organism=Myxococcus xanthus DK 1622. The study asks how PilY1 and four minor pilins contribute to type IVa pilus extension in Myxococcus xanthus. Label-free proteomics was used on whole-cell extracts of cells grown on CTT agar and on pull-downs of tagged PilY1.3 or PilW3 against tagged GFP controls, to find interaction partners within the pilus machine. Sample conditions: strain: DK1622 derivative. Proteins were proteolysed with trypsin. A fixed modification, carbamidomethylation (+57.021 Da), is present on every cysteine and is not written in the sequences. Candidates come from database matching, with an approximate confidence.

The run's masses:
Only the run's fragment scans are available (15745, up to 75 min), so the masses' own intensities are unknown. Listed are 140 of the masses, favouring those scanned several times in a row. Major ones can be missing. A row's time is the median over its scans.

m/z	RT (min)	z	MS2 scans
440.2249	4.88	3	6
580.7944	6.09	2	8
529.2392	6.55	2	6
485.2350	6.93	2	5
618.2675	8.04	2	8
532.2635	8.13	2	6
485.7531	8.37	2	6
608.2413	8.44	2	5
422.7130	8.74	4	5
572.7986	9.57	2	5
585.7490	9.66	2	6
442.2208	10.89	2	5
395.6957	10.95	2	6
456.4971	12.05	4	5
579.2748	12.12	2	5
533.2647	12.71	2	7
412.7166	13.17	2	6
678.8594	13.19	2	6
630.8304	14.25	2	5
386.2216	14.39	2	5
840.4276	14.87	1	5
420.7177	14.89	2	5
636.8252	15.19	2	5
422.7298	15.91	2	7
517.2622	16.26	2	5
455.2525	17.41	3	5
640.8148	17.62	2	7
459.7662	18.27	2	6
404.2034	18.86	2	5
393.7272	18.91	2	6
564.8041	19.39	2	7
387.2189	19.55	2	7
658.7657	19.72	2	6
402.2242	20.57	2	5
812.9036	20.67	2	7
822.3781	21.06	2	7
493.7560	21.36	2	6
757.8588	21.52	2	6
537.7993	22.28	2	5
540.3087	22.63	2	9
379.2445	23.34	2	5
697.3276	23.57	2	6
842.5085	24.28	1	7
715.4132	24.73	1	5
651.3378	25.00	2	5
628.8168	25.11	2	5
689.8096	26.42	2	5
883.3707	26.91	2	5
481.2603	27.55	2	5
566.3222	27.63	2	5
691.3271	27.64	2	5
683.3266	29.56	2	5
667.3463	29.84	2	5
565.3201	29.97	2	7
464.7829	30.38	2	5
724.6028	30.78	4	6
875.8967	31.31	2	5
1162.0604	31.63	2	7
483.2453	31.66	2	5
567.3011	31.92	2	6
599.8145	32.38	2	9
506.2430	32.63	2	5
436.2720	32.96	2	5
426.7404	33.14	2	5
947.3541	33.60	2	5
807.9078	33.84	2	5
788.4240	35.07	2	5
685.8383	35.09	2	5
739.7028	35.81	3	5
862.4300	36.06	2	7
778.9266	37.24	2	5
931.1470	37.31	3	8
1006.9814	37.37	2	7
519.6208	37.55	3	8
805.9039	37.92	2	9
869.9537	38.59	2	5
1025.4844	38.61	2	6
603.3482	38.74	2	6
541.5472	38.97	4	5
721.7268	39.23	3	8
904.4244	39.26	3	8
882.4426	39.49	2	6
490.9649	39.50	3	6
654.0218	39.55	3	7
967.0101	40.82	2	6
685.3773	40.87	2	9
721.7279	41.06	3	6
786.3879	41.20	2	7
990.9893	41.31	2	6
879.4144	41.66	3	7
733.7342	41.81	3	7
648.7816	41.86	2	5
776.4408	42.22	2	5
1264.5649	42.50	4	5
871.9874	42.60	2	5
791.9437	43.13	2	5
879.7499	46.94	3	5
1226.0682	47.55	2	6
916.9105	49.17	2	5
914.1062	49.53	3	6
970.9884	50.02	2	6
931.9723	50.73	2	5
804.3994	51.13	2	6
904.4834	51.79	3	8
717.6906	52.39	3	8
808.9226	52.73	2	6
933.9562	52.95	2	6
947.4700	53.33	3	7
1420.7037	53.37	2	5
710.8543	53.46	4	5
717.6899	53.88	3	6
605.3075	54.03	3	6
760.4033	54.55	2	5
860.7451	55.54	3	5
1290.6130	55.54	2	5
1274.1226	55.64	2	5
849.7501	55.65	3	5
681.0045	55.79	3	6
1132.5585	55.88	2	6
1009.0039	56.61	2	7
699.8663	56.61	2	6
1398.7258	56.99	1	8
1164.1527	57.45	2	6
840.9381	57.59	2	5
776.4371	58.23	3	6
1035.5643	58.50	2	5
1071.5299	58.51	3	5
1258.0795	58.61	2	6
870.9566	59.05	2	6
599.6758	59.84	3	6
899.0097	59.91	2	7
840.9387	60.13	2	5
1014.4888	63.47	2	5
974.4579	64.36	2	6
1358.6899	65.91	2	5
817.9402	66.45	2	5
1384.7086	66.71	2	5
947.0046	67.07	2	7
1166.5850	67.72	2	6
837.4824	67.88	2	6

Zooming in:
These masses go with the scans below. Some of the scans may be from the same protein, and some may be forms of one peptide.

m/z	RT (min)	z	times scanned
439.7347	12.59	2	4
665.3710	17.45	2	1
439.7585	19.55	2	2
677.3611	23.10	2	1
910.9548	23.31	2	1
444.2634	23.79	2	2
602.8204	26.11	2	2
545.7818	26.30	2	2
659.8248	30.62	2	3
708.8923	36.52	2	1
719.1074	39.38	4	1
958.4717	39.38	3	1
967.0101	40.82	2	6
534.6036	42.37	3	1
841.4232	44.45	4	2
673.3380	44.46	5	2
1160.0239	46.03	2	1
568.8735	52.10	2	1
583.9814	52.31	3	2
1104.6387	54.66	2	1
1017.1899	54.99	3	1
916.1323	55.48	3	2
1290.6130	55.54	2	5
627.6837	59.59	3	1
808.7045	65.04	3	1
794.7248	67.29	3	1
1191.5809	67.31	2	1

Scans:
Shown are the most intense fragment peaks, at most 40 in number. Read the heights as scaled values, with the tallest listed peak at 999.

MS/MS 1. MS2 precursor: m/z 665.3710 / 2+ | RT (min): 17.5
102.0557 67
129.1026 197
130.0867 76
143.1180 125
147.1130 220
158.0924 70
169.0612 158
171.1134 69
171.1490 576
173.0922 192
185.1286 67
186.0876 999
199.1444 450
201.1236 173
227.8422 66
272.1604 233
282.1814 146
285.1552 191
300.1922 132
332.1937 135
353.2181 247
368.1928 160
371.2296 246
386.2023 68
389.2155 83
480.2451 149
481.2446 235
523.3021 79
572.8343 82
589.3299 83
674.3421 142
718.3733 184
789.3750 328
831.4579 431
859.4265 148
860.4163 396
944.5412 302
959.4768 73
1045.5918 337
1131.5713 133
Top hit: ANVTLLEKENAK
Match confidence: near certain, 99%
Protein: PspA/IM30 family protein (MXAN_5703, Q1D0I2)
Peaks accounted for: 147.11 [y1], 332.19 [y3], 589.33 [y5], 718.37 [y6], 831.46 [y7], 944.54 [y8], 1045.59 [y9], 523.30 [y9 2+], 572.83 [y10 2+], 186.09 [b2], 285.16 [b3], 386.20 [b4], 129.10 [y1-H2O], 130.09 [y1-NH3], 201.12 [y2-NH3], 169.06 [b2-NH3], 368.19 [b4-H2O], 158.09 [a2], 353.22 [internal LEK-H2O], 371.23 [internal LEK], 102.06 [imm(E)]

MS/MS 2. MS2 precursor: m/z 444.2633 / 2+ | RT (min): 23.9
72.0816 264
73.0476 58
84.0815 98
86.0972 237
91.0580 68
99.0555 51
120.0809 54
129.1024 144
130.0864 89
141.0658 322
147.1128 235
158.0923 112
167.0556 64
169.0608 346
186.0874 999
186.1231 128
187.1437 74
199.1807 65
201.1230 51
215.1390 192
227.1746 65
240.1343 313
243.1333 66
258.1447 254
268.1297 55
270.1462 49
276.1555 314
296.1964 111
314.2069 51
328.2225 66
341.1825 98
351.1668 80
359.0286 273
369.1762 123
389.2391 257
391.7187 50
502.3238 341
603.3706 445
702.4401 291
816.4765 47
Compared with scan 1, the neutral mass is about 442.22 Da lighter. Recurring here: scan 1's b2 and y1. Shifted by that mass: that scan's y6 to 276.16 (y2 here), y7 to 389.24 (y3 here), y8 to 502.32 (y4 here), y9 to 603.37 (y5 here).
Top hit: ANVTLLEK
Match confidence: near certain, 99%
Protein: PspA/IM30 family protein (MXAN_5703, Q1D0I2)
Peaks accounted for: 147.11 [y1], 276.16 [y2], 389.24 [y3], 502.32 [y4], 603.37 [y5], 702.44 [y6], 816.48 [y7], 186.09 [b2], 129.10 [y1-H2O], 130.09 [y1-NH3], 258.14 [y2-H2O], 169.06 [b2-NH3], 268.13 [b3-NH3], 369.18 [b4-NH3], 158.09 [a2], 187.14 [internal TL-CO], 199.18 [internal LL-CO], 201.12 [internal VT], 215.14 [internal TL], 227.17 [internal LL], 243.13 [internal LE], 296.20 [internal VTL-H2O], 314.21 [internal VTL], 328.22 [internal TLL], 72.08 [imm(V)], 84.08 [imm(K-NH3)], 86.10 [imm(L/I)]

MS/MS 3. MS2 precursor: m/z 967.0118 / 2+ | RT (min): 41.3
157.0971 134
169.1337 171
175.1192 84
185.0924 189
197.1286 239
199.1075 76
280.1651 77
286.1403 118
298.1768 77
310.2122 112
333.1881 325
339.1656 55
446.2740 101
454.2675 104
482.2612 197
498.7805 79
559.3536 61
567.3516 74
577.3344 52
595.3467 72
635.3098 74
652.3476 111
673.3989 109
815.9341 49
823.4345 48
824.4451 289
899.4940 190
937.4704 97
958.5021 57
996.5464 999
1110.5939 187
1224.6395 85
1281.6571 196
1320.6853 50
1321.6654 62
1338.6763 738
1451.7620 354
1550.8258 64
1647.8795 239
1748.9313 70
Top hit: SPTPVLGGNNPPENLIGTR
Match confidence: near certain, 99%
Protein: DUF1302 domain-containing protein (MXAN_2659, Q1D8Z5)
Peaks accounted for: 175.12 [y1], 333.19 [y3], 446.27 [y4], 559.35 [y5], 673.40 [y6], 899.49 [y8], 996.55 [y9], 498.78 [y9 2+], 1110.59 [y10], 1224.64 [y11], 1281.66 [y12], 1338.68 [y13], 1451.76 [y14], 1550.83 [y15], 1647.88 [y16], 824.45 [y16 2+], 1748.93 [y17], 185.09 [b2], 286.14 [b3], 482.26 [b5], 595.35 [b6], 823.43 [b9], 937.47 [b10], 1321.67 [y13-NH3], 815.93 [y16-NH3 2+], 577.33 [b6-H2O], 157.10 [a2], 454.27 [a5], 567.35 [a6], 958.50 [precursor-NH3 2+], 169.13 [internal PV-CO], 197.13 [internal PV], 199.11 [internal PT], 280.17 [internal TPV-H2O], 298.18 [internal TPV], 310.21 [internal PVL]

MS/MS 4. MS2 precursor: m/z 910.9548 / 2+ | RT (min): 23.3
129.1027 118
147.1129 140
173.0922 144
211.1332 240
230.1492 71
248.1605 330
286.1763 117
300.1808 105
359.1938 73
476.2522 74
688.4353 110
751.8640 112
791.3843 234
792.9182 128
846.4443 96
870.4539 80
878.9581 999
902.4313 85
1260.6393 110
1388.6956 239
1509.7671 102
Top hit: TALM(+15.99)QNELIREEETK
Match confidence: near certain, 99%
Protein: DUF1302 domain-containing protein (MXAN_2659, Q1D8Z5)
Peaks accounted for: 147.11 [y1], 248.16 [y2], 791.38 [y6], 1260.64 [y10], 1388.70 [y11], 173.09 [b2], 286.18 [b3], 129.10 [y1-H2O], 230.15 [y2-H2O], 359.19 [y3-H2O], 878.96 [precursor-CH4SO 2+]

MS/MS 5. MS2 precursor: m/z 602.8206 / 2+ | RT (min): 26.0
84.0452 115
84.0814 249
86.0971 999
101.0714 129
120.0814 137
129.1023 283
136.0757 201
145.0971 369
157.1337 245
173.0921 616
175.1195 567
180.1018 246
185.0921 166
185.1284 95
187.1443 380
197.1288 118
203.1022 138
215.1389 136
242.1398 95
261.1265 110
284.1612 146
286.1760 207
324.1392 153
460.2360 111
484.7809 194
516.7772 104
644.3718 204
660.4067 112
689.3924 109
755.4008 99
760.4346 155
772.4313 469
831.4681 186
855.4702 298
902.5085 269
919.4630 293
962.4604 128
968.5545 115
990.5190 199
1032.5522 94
Against scan 4, the neutral mass is about 616.27 Da lighter. Shared peaks include that scan's b2 and b3. Shifted by that mass: that scan's y6 to 175.12 (y1 here), y10 to 644.37 (y5 here), y11 to 772.43 (y6 here).
Top hit: TALM(+15.99)QNELIR
Match confidence: near certain, 99%
Protein: DUF1302 domain-containing protein (MXAN_2659, Q1D8Z5)
Peaks accounted for: 175.12 [y1], 644.37 [y5], 772.43 [y6], 919.46 [y7], 460.24 [y7 2+], 1032.55 [y8], 516.78 [y8 2+], 173.09 [b2], 286.18 [b3], 755.40 [y6-NH3], 855.47 [y7-CH4SO], 968.55 [y8-CH4SO], 484.78 [y8-CH4SO 2+], 145.10 [a2], 157.13 [internal AL-CO], 185.13 [internal AL], 261.13 [internal LM(+15.99)], 84.05 [imm(E-H2O)], 86.10 [imm(L/I)], 101.07 [imm(Q)]

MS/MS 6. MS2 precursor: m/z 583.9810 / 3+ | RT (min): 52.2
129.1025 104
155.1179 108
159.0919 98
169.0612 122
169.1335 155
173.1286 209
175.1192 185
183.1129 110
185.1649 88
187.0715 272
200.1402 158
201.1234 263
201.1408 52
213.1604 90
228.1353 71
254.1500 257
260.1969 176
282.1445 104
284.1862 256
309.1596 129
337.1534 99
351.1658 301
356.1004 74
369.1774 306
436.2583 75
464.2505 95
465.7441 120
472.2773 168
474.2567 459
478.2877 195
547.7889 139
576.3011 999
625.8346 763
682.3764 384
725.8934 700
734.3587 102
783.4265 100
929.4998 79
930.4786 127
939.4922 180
Top hit: EGISLVGFPVSADRFR
Match confidence: near certain, 99%
Protein: DUF1302 domain-containing protein (MXAN_2659, Q1D8Z5)
Peaks accounted for: 175.12 [y1], 478.29 [y3], 474.26 [y8 2+], 547.79 [y9 2+], 576.30 [y10 2+], 625.83 [y11 2+], 682.38 [y12 2+], 725.89 [y13 2+], 187.07 [b2], 734.36 [y6-NH3], 929.50 [y8-H2O], 930.48 [y8-NH3], 465.74 [y8-NH3 2+], 169.06 [b2-H2O], 282.14 [b3-H2O], 369.18 [b4-H2O], 173.13 [internal IS-CO], 183.11 [internal IS-H2O], 185.16 [internal LV-CO], 201.12 [internal IS], 213.16 [internal LV]

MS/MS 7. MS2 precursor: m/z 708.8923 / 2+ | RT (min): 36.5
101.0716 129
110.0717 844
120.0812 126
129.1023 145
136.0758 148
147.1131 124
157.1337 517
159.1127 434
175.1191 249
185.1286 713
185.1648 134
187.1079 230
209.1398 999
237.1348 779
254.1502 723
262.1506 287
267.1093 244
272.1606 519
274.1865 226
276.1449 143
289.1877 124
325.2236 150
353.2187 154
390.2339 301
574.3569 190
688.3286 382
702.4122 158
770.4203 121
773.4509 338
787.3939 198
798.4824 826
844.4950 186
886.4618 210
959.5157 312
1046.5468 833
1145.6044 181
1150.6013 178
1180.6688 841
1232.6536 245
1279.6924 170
Top hit: IASVSDAAQALTAAK
Match confidence: very likely, 90%
Protein: Protease DO family protein (MXAN_0934, Q1DDS8)
Peaks accounted for: 147.11 [y1], 289.19 [y3], 390.23 [y4], 574.36 [y6], 702.41 [y7], 773.45 [y8], 844.50 [y9], 959.52 [y10], 1046.55 [y11], 1145.60 [y12], 1232.65 [y13], 185.13 [b2], 272.16 [b3], 129.10 [y1-H2O], 254.15 [b3-H2O], 353.22 [b4-H2O], 157.13 [a2], 159.11 [internal SV-CO], 187.11 [internal SV], 101.07 [imm(Q)]

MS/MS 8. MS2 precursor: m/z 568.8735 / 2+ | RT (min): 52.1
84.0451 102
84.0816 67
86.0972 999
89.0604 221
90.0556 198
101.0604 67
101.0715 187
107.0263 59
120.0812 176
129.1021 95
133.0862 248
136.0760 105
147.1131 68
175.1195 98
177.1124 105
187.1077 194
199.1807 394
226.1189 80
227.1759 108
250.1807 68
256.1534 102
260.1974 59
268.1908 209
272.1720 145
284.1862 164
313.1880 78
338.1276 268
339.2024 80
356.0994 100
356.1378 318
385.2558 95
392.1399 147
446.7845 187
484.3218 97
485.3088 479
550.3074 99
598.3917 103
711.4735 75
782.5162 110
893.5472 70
Top hit: LIQALLPQLK
Match confidence: near certain, 99%
Protein: Protease DO family protein (MXAN_0934, Q1DDS8)
Peaks accounted for: 147.11 [y1], 260.20 [y2], 485.31 [y4], 598.39 [y5], 711.47 [y6], 782.52 [y7], 227.18 [b2], 129.10 [y1-H2O], 893.55 [y8-NH3], 199.18 [a2], 313.19 [internal IQA], 339.20 [internal LPQ], 84.05 [imm(Q-NH3)], 84.08 [imm(K-NH3)], 86.10 [imm(L/I)], 101.07 [imm(Q)]

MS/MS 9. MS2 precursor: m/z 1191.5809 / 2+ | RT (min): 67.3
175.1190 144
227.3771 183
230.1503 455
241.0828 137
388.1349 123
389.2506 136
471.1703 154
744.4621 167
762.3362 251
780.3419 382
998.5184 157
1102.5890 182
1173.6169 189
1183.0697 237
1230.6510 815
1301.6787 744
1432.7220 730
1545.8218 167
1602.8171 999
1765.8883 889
Top hit: EEETKYGLMAGAGWDILETLR
Match confidence: near certain, 99%
Protein: DUF1302 domain-containing protein (MXAN_2659, Q1D8Z5)
Peaks accounted for: 175.12 [y1], 389.25 [y3], 744.46 [y6], 1102.59 [y9], 1173.62 [y10], 1230.65 [y11], 1301.68 [y12], 1432.72 [y13], 1545.82 [y14], 1602.82 [y15], 1765.89 [y16], 388.13 [b3], 780.34 [b6], 762.34 [b14 2+], 241.08 [b2-H2O], 471.17 [b4-H2O], 1183.07 [precursor-NH3 2+], 230.15 [internal TK]

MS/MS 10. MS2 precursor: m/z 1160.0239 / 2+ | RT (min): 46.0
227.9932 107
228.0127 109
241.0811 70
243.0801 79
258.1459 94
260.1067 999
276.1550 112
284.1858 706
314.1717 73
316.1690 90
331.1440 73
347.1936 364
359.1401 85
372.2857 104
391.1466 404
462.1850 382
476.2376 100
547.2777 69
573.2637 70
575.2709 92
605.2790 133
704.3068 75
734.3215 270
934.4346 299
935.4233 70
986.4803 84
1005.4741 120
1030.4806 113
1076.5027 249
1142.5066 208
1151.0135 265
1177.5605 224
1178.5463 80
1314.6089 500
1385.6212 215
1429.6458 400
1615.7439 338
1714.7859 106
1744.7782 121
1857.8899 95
Top hit: MQMALESVDHTAASIEEEAEK
Match confidence: near certain, 99%
Protein: PspA/IM30 family protein (MXAN_5703, Q1D0I2)
Peaks accounted for: 276.16 [y2], 347.19 [y3], 476.24 [y4], 605.28 [y5], 734.32 [y6], 934.43 [y8], 1005.47 [y9], 1076.50 [y10], 1177.56 [y11], 1314.61 [y12], 1429.65 [y13], 1615.74 [y15], 1744.78 [y16], 1857.89 [y17], 1030.48 [y19 2+], 260.11 [b2], 391.15 [b3], 462.19 [b4], 575.27 [b5], 704.31 [b6], 1142.51 [b10], 1385.62 [b13], 1714.79 [b16], 258.15 [y2-H2O], 243.08 [b2-NH3], 547.28 [a5], 1151.01 [precursor-H2O 2+], 314.17 [internal ALE], 316.17 [internal MAL], 331.14 [internal QMA]

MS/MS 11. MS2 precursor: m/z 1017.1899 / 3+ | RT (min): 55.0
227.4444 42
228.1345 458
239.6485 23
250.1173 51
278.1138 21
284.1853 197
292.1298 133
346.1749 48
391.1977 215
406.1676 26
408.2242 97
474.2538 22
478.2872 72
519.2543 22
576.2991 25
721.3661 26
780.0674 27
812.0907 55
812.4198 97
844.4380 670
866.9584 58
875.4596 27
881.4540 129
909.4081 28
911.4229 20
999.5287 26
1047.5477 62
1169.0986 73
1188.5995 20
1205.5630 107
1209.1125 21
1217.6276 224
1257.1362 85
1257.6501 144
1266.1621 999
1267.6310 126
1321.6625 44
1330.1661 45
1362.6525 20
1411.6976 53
Compared with scan 6, this peptide measures about 1299.63 Da heavier. The peaks in common include that scan's y3, y8 2+ and y10 2+.
Top hit: LNYQPPGWSEKEGISLVGFPVSADRFR
Match confidence: very likely, 90%
Protein: DUF1302 domain-containing protein (MXAN_2659, Q1D8Z5)
Peaks accounted for: 478.29 [y3], 239.65 [y3 2+], 474.25 [y8 2+], 576.30 [y10 2+], 875.46 [y16 2+], 1047.55 [y19 2+], 1169.10 [y21 2+], 1217.63 [y22 2+], 1266.16 [y23 2+], 1330.17 [y24 2+], 1411.70 [y25 2+], 228.13 [b2], 391.20 [b3], 519.25 [b4], 866.96 [y16-NH3 2+], 1209.11 [y22-NH3 2+], 1257.14 [y23-H2O 2+], 1257.65 [y23-NH3 2+], 1321.66 [y24-NH3 2+], 250.12 [internal NY-CO], 278.11 [internal NY], 292.13 [internal YQ], 406.17 [internal NYQ]

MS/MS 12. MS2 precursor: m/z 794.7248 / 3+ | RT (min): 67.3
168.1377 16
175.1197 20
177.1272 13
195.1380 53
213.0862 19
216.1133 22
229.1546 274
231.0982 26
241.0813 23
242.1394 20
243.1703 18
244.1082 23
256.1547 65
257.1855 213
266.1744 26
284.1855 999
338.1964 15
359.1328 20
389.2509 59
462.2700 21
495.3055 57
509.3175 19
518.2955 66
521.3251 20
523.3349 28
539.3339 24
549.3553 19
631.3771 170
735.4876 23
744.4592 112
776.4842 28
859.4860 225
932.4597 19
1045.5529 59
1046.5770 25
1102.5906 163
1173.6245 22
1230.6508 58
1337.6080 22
Same neutral mass as scan 9, in a different charge state and at about the same time. Shared peaks include scan 9's y1, y3, y6, y9, y10 and y11.
Top hit: EEETKYGLMAGAGWDILETLR
Match confidence: near certain, 99%
Protein: DUF1302 domain-containing protein (MXAN_2659, Q1D8Z5)
Peaks accounted for: 175.12 [y1], 389.25 [y3], 518.30 [y4], 631.38 [y5], 744.46 [y6], 859.49 [y7], 1102.59 [y9], 1173.62 [y10], 1230.65 [y11], 1337.61 [b13], 241.08 [b2-H2O], 231.10 [a2], 359.13 [internal GWD], 462.27 [internal KYGL]

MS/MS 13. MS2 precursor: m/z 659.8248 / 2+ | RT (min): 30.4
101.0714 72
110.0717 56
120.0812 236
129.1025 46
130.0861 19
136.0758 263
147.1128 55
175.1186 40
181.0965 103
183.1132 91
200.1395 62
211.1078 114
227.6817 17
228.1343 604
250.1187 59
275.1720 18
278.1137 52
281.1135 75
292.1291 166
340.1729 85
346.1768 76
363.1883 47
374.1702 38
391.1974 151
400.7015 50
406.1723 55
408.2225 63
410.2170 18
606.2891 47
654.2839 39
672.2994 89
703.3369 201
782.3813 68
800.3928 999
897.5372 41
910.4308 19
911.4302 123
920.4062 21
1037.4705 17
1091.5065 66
Against scan 11, the neutral mass is about 1730.91 Da lighter. The peaks in common include that scan's b2 and b3. Shifted by that mass, divided by the ion's charge: scan 11's y23 2+ to 400.70 (y7 2+ here).
Top hit: LNYQPPGWSEK
Match confidence: near certain, 99%
Protein: DUF1302 domain-containing protein (MXAN_2659, Q1D8Z5)
Peaks accounted for: 147.11 [y1], 363.19 [y3], 606.29 [y5], 703.34 [y6], 800.39 [y7], 400.70 [y7 2+], 1091.51 [y9], 228.13 [b2], 391.20 [b3], 129.10 [y1-H2O], 130.09 [y1-NH3], 782.38 [y7-H2O], 911.43 [y8-NH3], 211.11 [b2-NH3], 374.17 [b3-NH3], 200.14 [a2], 250.12 [internal NY-CO], 278.11 [internal NY], 292.13 [internal YQ], 406.17 [internal NYQ], 654.28 [internal PPGWSE], 101.07 [imm(Q)], 136.08 [imm(Y)]

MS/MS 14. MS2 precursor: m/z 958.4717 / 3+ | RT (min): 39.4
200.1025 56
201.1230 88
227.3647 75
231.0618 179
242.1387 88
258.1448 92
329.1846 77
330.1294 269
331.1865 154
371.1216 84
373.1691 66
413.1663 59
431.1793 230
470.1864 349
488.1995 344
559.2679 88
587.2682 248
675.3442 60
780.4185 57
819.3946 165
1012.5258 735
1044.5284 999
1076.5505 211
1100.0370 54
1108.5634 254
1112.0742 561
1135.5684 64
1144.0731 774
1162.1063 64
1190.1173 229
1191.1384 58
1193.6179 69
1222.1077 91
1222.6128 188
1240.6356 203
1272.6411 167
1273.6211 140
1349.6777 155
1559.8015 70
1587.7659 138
Top hit: DDVTGVAQPSFERPHALGFNTM(+15.99)LQAR
Match confidence: very likely, 90%
Protein: DUF1302 domain-containing protein (MXAN_2659, Q1D8Z5)
Peaks accounted for: 1044.53 [y18 2+], 1108.56 [y19 2+], 1144.07 [y20 2+], 1193.62 [y21 2+], 1222.11 [y22 2+], 1272.64 [y23 2+], 231.06 [b2], 330.13 [b3], 431.18 [b4], 488.20 [b5], 587.27 [b6], 1012.53 [y18-CH4SO 2+], 1100.04 [y19-NH3 2+], 1112.07 [y20-CH4SO 2+], 1135.57 [y20-NH3 2+], 1190.12 [y22-CH4SO 2+], 413.17 [b4-H2O], 470.19 [b5-H2O], 200.10 [internal AQ], 201.12 [internal VT], 258.14 [internal VTG], 329.18 [internal TGVA], 1222.61 [y22 2+ M+1]

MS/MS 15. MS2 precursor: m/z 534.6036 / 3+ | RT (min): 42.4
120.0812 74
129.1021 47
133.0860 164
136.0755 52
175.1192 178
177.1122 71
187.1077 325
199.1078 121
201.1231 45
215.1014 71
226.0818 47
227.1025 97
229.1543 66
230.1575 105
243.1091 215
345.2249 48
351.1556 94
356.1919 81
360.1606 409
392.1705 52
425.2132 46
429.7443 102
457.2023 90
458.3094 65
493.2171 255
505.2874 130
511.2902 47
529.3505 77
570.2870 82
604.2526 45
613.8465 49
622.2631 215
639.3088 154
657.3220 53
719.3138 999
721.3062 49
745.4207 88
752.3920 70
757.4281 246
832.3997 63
Top hit: DVNQLSILPETCGR
Match confidence: near certain, 99%
Protein: DUF1302 domain-containing protein (MXAN_2659, Q1D8Z5)
Peaks accounted for: 175.12 [y1], 392.17 [y3], 493.22 [y4], 622.26 [y5], 719.31 [y6], 360.16 [y6 2+], 832.40 [y7], 215.10 [b2], 457.20 [b4], 570.29 [b5], 657.32 [b6], 604.25 [y5-H2O], 351.16 [y6-H2O 2+], 639.31 [b6-H2O], 752.39 [b7-H2O], 187.11 [a2], 199.11 [internal PE-CO], 201.12 [internal LS], 227.10 [internal PE], 243.11 [internal NQ], 356.19 [internal NQL]

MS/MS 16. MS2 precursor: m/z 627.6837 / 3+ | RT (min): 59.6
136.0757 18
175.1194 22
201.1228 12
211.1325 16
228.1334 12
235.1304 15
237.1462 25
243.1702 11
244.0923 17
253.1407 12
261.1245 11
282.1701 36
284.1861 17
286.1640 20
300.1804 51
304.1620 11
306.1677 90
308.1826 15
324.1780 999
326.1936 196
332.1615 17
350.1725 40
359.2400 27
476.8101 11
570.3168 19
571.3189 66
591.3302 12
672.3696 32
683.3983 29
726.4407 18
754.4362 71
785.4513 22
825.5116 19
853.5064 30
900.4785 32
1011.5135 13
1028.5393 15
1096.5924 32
Top hit: RGWLGLAVQDLTPDLAR
Match confidence: near certain, 99%
Protein: Protease DO family protein (MXAN_0934, Q1DDS8)
Peaks accounted for: 175.12 [y1], 359.24 [y3], 571.32 [y5], 286.16 [y5 2+], 672.37 [y6], 785.45 [y7], 900.48 [y8], 1028.54 [y9], 570.32 [b5], 683.40 [b6], 754.44 [b7], 853.51 [b8], 1096.59 [b10], 1011.51 [y9-NH3], 726.44 [a7], 825.51 [a8]

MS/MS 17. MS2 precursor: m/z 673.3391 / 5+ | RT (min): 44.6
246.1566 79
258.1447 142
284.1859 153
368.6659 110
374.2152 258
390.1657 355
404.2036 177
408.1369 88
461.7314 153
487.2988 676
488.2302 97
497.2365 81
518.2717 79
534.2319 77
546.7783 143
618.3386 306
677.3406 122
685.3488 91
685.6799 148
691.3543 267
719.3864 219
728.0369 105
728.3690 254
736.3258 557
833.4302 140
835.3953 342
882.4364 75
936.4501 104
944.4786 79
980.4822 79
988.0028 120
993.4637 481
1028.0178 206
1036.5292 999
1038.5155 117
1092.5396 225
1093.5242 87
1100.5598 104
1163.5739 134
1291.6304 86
Top hit: TTFRDDVTGVAQPSFERPHALGFNTMLQAR
Match confidence: near certain, 99%
Protein: DUF1302 domain-containing protein (MXAN_2659, Q1D8Z5)
Peaks accounted for: 246.16 [y2], 374.22 [y3], 487.30 [y4], 618.34 [y5], 719.39 [y6], 833.43 [y7], 944.48 [y16 2+], 988.00 [y17 2+], 1036.53 [y18 2+], 691.35 [y18 3+], 1100.56 [y19 2+], 736.33 [b6], 368.67 [b6 2+], 835.40 [b7], 936.45 [b8], 993.46 [b9], 497.24 [b9 2+], 1092.54 [b10], 1163.57 [b11], 1291.63 [b12], 1028.02 [y18-NH3 2+], 488.23 [b9-H2O 2+], 258.14 [internal VTG], 534.23 [internal FRDD]

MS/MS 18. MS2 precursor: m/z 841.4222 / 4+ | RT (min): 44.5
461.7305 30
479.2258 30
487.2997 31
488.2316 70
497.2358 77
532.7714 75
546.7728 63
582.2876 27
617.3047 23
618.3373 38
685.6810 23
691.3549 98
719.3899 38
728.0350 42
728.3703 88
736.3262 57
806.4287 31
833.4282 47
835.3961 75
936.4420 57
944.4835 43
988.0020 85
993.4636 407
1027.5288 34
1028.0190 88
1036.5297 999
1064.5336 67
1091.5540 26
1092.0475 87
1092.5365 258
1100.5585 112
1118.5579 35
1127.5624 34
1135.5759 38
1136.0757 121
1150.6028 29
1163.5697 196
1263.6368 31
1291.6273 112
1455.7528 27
Same neutral mass as scan 17, in a different charge state and at about the same time. Recurring here: scan 17's y5, y6, y7, y16 2+, y17 2+, y18 2+, y18 3+ and y19 2+.
Top hit: TTFRDDVTGVAQPSFERPHALGFNTMLQAR
Match confidence: near certain, 99%
Protein: DUF1302 domain-containing protein (MXAN_2659, Q1D8Z5)
Peaks accounted for: 487.30 [y4], 618.34 [y5], 719.39 [y6], 833.43 [y7], 1150.60 [y10], 1455.75 [y13], 806.43 [y14 2+], 944.48 [y16 2+], 988.00 [y17 2+], 1036.53 [y18 2+], 691.35 [y18 3+], 1100.56 [y19 2+], 1136.08 [y20 2+], 736.33 [b6], 835.40 [b7], 936.44 [b8], 993.46 [b9], 497.24 [b9 2+], 1092.54 [b10], 546.77 [b10 2+], 1163.57 [b11], 582.29 [b11 2+], 1291.63 [b12], 1027.53 [y18-H2O 2+], 1028.02 [y18-NH3 2+], 1091.55 [y19-H2O 2+], 1092.05 [y19-NH3 2+], 1127.56 [y20-NH3 2+], 488.23 [b9-H2O 2+], 1064.53 [a10], 1135.58 [a11], 1263.64 [a12], 617.30 [internal PSFER]

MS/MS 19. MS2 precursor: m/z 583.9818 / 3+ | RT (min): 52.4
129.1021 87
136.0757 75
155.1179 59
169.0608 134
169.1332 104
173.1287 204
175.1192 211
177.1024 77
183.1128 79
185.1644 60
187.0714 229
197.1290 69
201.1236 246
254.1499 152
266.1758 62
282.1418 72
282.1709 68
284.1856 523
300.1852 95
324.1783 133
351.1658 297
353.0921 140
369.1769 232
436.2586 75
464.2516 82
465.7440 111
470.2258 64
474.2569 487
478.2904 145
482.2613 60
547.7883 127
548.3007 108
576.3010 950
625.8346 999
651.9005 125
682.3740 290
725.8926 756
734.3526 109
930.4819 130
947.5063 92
Same precursor as scan 6 and at about the same time. Recurring here: that scan's y1, y3, y8 2+, y9 2+, y10 2+, y11 2+, y12 2+ and y13 2+.
Top hit: EGISLVGFPVSADRFR
Match confidence: near certain, 99%
Protein: DUF1302 domain-containing protein (MXAN_2659, Q1D8Z5)
Peaks accounted for: 175.12 [y1], 478.29 [y3], 947.51 [y8], 474.26 [y8 2+], 547.79 [y9 2+], 576.30 [y10 2+], 625.83 [y11 2+], 682.37 [y12 2+], 725.89 [y13 2+], 187.07 [b2], 734.35 [y6-NH3], 930.48 [y8-NH3], 465.74 [y8-NH3 2+], 169.06 [b2-H2O], 282.14 [b3-H2O], 369.18 [b4-H2O], 482.26 [b5-H2O], 169.13 [internal PV-CO], 173.13 [internal IS-CO], 183.11 [internal IS-H2O], 197.13 [internal PV], 201.12 [internal IS], 470.23 [internal PVSAD]

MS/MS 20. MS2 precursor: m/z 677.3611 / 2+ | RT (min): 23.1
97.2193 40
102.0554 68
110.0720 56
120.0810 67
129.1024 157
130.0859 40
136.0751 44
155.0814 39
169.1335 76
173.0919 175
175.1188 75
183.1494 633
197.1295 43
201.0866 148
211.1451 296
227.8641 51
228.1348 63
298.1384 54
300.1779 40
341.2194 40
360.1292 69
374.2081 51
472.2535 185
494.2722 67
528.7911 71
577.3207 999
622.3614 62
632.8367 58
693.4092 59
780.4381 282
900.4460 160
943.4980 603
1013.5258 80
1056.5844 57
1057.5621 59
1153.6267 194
Top hit: AEPIYSAKATFR
Match confidence: near certain, 99%
Protein: DUF1302 domain-containing protein (MXAN_2659, Q1D8Z5)
Peaks accounted for: 175.12 [y1], 494.27 [y4], 622.36 [y5], 693.41 [y6], 780.44 [y7], 943.50 [y8], 472.25 [y8 2+], 1056.58 [y9], 528.79 [y9 2+], 1153.63 [y10], 577.32 [y10 2+], 201.09 [b2], 298.14 [b3], 632.84 [y11-H2O 2+], 173.09 [a2], 183.15 [internal PI-CO], 211.15 [internal PI], 374.21 [internal PIY], 102.06 [imm(E)], 120.08 [imm(F)], 136.08 [imm(Y)]

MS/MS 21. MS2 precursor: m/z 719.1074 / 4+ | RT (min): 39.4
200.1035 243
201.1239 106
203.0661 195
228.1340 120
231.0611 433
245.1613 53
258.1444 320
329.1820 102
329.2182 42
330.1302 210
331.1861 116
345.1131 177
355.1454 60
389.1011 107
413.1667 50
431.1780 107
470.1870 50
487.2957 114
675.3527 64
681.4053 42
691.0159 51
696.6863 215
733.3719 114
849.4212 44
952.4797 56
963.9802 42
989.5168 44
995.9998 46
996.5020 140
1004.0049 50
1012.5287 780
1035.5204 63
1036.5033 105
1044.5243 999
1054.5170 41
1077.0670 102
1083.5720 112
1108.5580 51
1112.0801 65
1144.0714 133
Same neutral mass as scan 14, at another charge and at about the same time. The peaks in common include scan 14's b2, b3, b4, y18 2+, y19 2+ and y20 2+.
Top hit: DDVTGVAQPSFERPHALGFNTM(+15.99)LQAR
Match confidence: very likely, 90%
Protein: DUF1302 domain-containing protein (MXAN_2659, Q1D8Z5)
Peaks accounted for: 487.30 [y4], 849.42 [y7], 996.50 [y8], 952.48 [y16 2+], 996.00 [y17 2+], 1044.52 [y18 2+], 696.69 [y18 3+], 1108.56 [y19 2+], 1144.07 [y20 2+], 231.06 [b2], 330.13 [b3], 431.18 [b4], 989.52 [y9-CH4SO], 1012.53 [y18-CH4SO 2+], 1112.08 [y20-CH4SO 2+], 413.17 [b4-H2O], 470.19 [b5-H2O], 203.07 [a2], 200.10 [internal AQ], 201.12 [internal VT], 228.13 [internal GVA], 258.14 [internal VTG], 329.18 [internal TGVA]

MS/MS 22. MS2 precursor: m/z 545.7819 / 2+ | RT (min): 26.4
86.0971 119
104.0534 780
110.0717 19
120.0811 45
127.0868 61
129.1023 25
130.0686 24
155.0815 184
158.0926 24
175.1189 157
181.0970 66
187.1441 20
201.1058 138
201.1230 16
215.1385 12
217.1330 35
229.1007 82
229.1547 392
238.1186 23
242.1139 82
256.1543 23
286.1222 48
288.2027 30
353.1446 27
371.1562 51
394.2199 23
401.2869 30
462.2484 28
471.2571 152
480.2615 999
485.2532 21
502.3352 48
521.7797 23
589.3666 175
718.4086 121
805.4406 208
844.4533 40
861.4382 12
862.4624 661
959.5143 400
Top hit: MPGSESTLLR
Match confidence: near certain, 99%
Protein: Protease DO family protein (MXAN_0934, Q1DDS8)
Peaks accounted for: 175.12 [y1], 288.20 [y2], 401.29 [y3], 502.34 [y4], 589.37 [y5], 718.41 [y6], 805.44 [y7], 862.46 [y8], 959.51 [y9], 480.26 [y9 2+], 229.10 [b2], 286.12 [b3], 158.09 [y1-NH3], 394.22 [y7-H2O 2+], 844.45 [y8-H2O], 471.26 [y9-H2O 2+], 201.11 [a2], 127.09 [internal PG-CO], 155.08 [internal PG], 187.14 [internal TL-CO], 215.14 [internal TL], 242.11 [internal PGS], 371.16 [internal PGSE], 86.10 [imm(L/I)], 104.05 [imm(M)]

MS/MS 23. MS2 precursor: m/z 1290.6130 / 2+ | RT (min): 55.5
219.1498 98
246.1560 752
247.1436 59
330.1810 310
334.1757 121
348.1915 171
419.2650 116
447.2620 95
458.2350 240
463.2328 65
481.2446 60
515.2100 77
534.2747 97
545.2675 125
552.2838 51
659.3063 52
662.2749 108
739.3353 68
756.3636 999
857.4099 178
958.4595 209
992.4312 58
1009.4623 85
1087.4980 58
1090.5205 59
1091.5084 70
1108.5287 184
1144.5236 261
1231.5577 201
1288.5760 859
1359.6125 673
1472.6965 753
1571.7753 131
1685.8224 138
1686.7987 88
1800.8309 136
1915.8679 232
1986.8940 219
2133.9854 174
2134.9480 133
Top hit: LSFVFADDNVLAGSGETTPNSPDAR
Match confidence: near certain, 99%
Protein: DUF1302 domain-containing protein (MXAN_2659, Q1D8Z5)
Peaks accounted for: 246.16 [y2], 458.24 [y4], 545.27 [y5], 659.31 [y6], 756.36 [y7], 857.41 [y8], 958.46 [y9], 1087.50 [y10], 1144.52 [y11], 1231.56 [y12], 1288.58 [y13], 1359.61 [y14], 1472.70 [y15], 1571.78 [y16], 1685.82 [y17], 1800.83 [y18], 1915.87 [y19], 1986.89 [y20], 2133.99 [y21], 348.19 [b3], 447.26 [b4], 1009.46 [b9], 1108.53 [b10], 739.34 [y7-NH3], 330.18 [b3-H2O], 992.43 [b9-NH3], 1090.52 [b10-H2O], 1091.51 [b10-NH3], 419.27 [a4], 219.15 [internal FV-CO], 247.14 [internal FV], 334.18 [internal SFV], 481.24 [internal SFVF]

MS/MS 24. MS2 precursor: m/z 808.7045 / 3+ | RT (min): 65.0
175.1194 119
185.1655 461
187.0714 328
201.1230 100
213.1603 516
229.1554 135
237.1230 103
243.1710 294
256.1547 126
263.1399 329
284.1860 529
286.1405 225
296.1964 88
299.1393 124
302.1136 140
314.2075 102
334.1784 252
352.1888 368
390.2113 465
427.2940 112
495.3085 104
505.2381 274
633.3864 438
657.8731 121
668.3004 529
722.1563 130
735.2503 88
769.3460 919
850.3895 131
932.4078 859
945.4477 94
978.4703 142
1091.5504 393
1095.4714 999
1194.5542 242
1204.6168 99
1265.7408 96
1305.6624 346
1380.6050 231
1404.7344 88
Top hit: WDLSDSVAAVGEVYYTYDTNR
Match confidence: near certain, 99%
Protein: DUF1302 domain-containing protein (MXAN_2659, Q1D8Z5)
Peaks accounted for: 175.12 [y1], 390.21 [y3], 505.24 [y4], 668.30 [y5], 769.35 [y6], 932.41 [y7], 1095.47 [y8], 1194.55 [y9], 1380.61 [y11], 302.11 [b2], 945.45 [b9], 187.07 [internal GE], 201.12 [internal LS], 263.14 [internal VY], 286.14 [internal VGE]

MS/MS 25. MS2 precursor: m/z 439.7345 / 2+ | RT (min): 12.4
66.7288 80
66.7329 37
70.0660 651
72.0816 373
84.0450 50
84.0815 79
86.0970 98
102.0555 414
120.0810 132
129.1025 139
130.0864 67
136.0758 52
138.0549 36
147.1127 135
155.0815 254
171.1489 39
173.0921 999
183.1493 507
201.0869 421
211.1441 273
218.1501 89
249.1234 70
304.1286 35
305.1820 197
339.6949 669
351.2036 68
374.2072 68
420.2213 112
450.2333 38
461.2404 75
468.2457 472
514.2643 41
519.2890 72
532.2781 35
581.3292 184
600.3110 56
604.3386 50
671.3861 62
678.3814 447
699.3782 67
Relative to scan 20, this peptide measures about 475.25 Da lighter. Recurring here: that scan's b2. Shifted by that mass: scan 20's y5 to 147.11 (y1 here), y6 to 218.15 (y2 here), y7 to 305.18 (y3 here), y8 to 468.25 (y4 here), y9 to 581.33 (y5 here).
Top hit: AEPIYSAK
Match confidence: near certain, 99%
Protein: DUF1302 domain-containing protein (MXAN_2659, Q1D8Z5)
Peaks accounted for: 147.11 [y1], 218.15 [y2], 305.18 [y3], 468.25 [y4], 581.33 [y5], 678.38 [y6], 339.69 [y6 2+], 201.09 [b2], 129.10 [y1-H2O], 130.09 [y1-NH3], 450.23 [y4-H2O], 173.09 [a2], 183.15 [internal PI-CO], 211.14 [internal PI], 374.21 [internal PIY], 461.24 [internal PIYS], 532.28 [internal PIYSA], 70.07 [imm(P)], 84.05 [imm(E-H2O)], 84.08 [imm(K-NH3)], 86.10 [imm(L/I)], 102.06 [imm(E)], 136.08 [imm(Y)]

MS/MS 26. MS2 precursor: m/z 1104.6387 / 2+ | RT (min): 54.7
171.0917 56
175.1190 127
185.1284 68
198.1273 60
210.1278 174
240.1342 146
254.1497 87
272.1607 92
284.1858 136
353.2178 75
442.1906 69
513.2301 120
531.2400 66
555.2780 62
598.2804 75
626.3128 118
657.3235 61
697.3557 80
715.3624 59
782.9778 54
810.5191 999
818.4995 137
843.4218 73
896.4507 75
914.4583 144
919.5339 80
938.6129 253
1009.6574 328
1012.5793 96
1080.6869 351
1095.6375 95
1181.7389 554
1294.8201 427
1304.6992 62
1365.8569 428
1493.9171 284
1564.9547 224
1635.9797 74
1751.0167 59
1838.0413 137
Relative to scan 7, this peptide measures about 791.49 Da heavier. The peaks in common include that scan's b2 and b3. Moved by the same mass: that scan's y1 to 938.61 (y9 here), y3 to 1080.69 (y11 here), y4 to 1181.74 (y12 here), y6 to 1365.86 (y14 here), y7 to 1493.92 (y15 here).
Top hit: IASVSDAAQALTAAKPGAALLLR
Match confidence: near certain, 99%
Protein: Protease DO family protein (MXAN_0934, Q1DDS8)
Peaks accounted for: 175.12 [y1], 810.52 [y8], 938.61 [y9], 1009.66 [y10], 1080.69 [y11], 1181.74 [y12], 1294.82 [y13], 1365.86 [y14], 1493.92 [y15], 1564.95 [y16], 782.98 [y16 2+], 1635.98 [y17], 818.50 [y17 2+], 1751.02 [y18], 1838.04 [y19], 919.53 [y19 2+], 1012.58 [y21 2+], 185.13 [b2], 272.16 [b3], 715.36 [b8], 843.42 [b9], 914.46 [b10], 254.15 [b3-H2O], 353.22 [b4-H2O], 555.28 [b6-H2O], 626.31 [b7-H2O], 697.36 [b8-H2O], 896.45 [b10-H2O], 1095.64 [precursor-H2O 2+]

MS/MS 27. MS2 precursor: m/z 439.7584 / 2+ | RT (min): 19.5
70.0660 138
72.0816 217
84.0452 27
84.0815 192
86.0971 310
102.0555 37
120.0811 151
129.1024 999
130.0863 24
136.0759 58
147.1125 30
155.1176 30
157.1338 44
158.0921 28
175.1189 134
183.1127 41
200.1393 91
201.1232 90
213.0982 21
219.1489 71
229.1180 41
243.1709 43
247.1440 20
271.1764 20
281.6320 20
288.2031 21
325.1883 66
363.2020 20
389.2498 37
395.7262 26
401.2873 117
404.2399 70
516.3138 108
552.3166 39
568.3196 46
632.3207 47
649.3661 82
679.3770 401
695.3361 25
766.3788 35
Top hit: AKYDLLR
Match confidence: near certain, 99%
Protein: DUF1302 domain-containing protein (MXAN_2659, Q1D8Z5)
Peaks accounted for: 175.12 [y1], 288.20 [y2], 401.29 [y3], 516.31 [y4], 679.38 [y5], 404.24 [y6 2+], 200.14 [b2], 363.20 [b3], 158.09 [y1-NH3], 271.18 [y2-NH3], 395.73 [y6-NH3 2+], 183.11 [b2-NH3], 84.08 [imm(K-NH3)], 86.10 [imm(L/I)], 136.08 [imm(Y)]

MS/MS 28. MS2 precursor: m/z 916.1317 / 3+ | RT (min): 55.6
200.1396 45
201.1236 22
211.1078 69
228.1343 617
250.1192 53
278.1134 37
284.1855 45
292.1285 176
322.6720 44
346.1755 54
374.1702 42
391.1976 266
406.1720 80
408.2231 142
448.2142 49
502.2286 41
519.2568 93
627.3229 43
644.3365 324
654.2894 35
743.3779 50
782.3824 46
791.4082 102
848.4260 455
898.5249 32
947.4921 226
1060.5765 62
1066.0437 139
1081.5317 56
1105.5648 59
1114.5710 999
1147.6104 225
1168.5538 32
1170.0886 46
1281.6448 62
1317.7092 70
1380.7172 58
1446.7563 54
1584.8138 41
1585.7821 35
Compared with scan 11, this peptide measures about 303.17 Da lighter. Shared peaks include scan 11's b2, b3 and b4. Shifted by that mass, divided by the ion's charge: scan 11's y8 2+ to 322.67 (y6 2+ here), y22 2+ to 1066.04 (y20 2+ here), y23 2+ to 1114.57 (y21 2+ here).
Top hit: LNYQPPGWSEKEGISLVGFPVSADR
Match confidence: near certain, 99%
Protein: DUF1302 domain-containing protein (MXAN_2659, Q1D8Z5)
Peaks accounted for: 448.21 [y4], 644.34 [y6], 322.67 [y6 2+], 791.41 [y7], 848.43 [y8], 947.49 [y9], 1060.58 [y10], 1147.61 [y11], 1317.71 [y13], 1446.76 [y14], 1066.04 [y20 2+], 1114.57 [y21 2+], 228.13 [b2], 391.20 [b3], 519.26 [b4], 1105.56 [y21-H2O 2+], 1170.09 [y22-NH3 2+], 211.11 [b2-NH3], 374.17 [b3-NH3], 502.23 [b4-NH3], 200.14 [a2], 201.12 [internal IS], 250.12 [internal NY-CO], 278.11 [internal NY], 292.13 [internal YQ], 406.17 [internal NYQ], 654.29 [internal PPGWSE]

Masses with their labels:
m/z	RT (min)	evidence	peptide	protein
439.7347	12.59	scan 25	AEPIYSAK	DUF1302 domain-containing protein (Q1D8Z5)
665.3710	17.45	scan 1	ANVTLLEKENAK	PspA/IM30 family protein (Q1D0I2)
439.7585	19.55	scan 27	AKYDLLR	DUF1302 domain-containing protein (Q1D8Z5)
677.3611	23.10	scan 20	AEPIYSAKATFR	DUF1302 domain-containing protein (Q1D8Z5)
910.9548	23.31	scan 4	TALM(+15.99)QNELIREEETK	DUF1302 domain-containing protein (Q1D8Z5)
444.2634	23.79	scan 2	ANVTLLEK	PspA/IM30 family protein (Q1D0I2)
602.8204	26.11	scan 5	TALM(+15.99)QNELIR	DUF1302 domain-containing protein (Q1D8Z5)
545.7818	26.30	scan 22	MPGSESTLLR	Protease DO family protein (Q1DDS8)
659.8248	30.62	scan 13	LNYQPPGWSEK	DUF1302 domain-containing protein (Q1D8Z5)
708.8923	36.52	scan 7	IASVSDAAQALTAAK	Protease DO family protein (Q1DDS8)
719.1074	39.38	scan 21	DDVTGVAQPSFERPHALGFNTM(+15.99)LQAR	DUF1302 domain-containing protein (Q1D8Z5)
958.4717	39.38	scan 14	DDVTGVAQPSFERPHALGFNTM(+15.99)LQAR	DUF1302 domain-containing protein (Q1D8Z5)
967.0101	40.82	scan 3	SPTPVLGGNNPPENLIGTR	DUF1302 domain-containing protein (Q1D8Z5)
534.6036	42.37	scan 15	DVNQLSILPETCGR	DUF1302 domain-containing protein (Q1D8Z5)
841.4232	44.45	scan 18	TTFRDDVTGVAQPSFERPHALGFNTMLQAR	DUF1302 domain-containing protein (Q1D8Z5)
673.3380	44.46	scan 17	TTFRDDVTGVAQPSFERPHALGFNTMLQAR	DUF1302 domain-containing protein (Q1D8Z5)
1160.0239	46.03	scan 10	MQMALESVDHTAASIEEEAEK	PspA/IM30 family protein (Q1D0I2)
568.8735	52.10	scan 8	LIQALLPQLK	Protease DO family protein (Q1DDS8)
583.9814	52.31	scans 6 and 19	EGISLVGFPVSADRFR	DUF1302 domain-containing protein (Q1D8Z5)
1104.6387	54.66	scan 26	IASVSDAAQALTAAKPGAALLLR	Protease DO family protein (Q1DDS8)
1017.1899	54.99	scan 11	LNYQPPGWSEKEGISLVGFPVSADRFR	DUF1302 domain-containing protein (Q1D8Z5)
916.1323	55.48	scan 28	LNYQPPGWSEKEGISLVGFPVSADR	DUF1302 domain-containing protein (Q1D8Z5)
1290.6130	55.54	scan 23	LSFVFADDNVLAGSGETTPNSPDAR	DUF1302 domain-containing protein (Q1D8Z5)
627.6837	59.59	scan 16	RGWLGLAVQDLTPDLAR	Protease DO family protein (Q1DDS8)
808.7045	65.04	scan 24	WDLSDSVAAVGEVYYTYDTNR	DUF1302 domain-containing protein (Q1D8Z5)
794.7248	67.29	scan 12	EEETKYGLMAGAGWDILETLR	DUF1302 domain-containing protein (Q1D8Z5)
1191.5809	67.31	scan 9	EEETKYGLMAGAGWDILETLR	DUF1302 domain-containing protein (Q1D8Z5)

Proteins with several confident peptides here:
- Scans 1, 2 and 10: 3 peptides of PspA/IM30 family protein (MXAN_5703, Q1D0I2). These scans cover residues 50-61 and 184-204 of its 245 residues.
- Scans 3, 4, 5, 6, 9, 11, 12, 13, 14, 15, 17, 18, 19, 20, 21, 23, 24, 25, 27 and 28: 16 peptides of DUF1302 domain-containing protein (MXAN_2659, Q1D8Z5). These scans cover residues 29-53, 122-148, 192-222, 331-337, 404-422, 428-441 and 448-510 of its 511 residues.
- Scans 7, 8, 16, 22 and 26: 5 peptides of Protease DO family protein (MXAN_0934, Q1DDS8). These scans cover residues 284-293, 300-316, 459-481 and 484-493 of its 500 residues.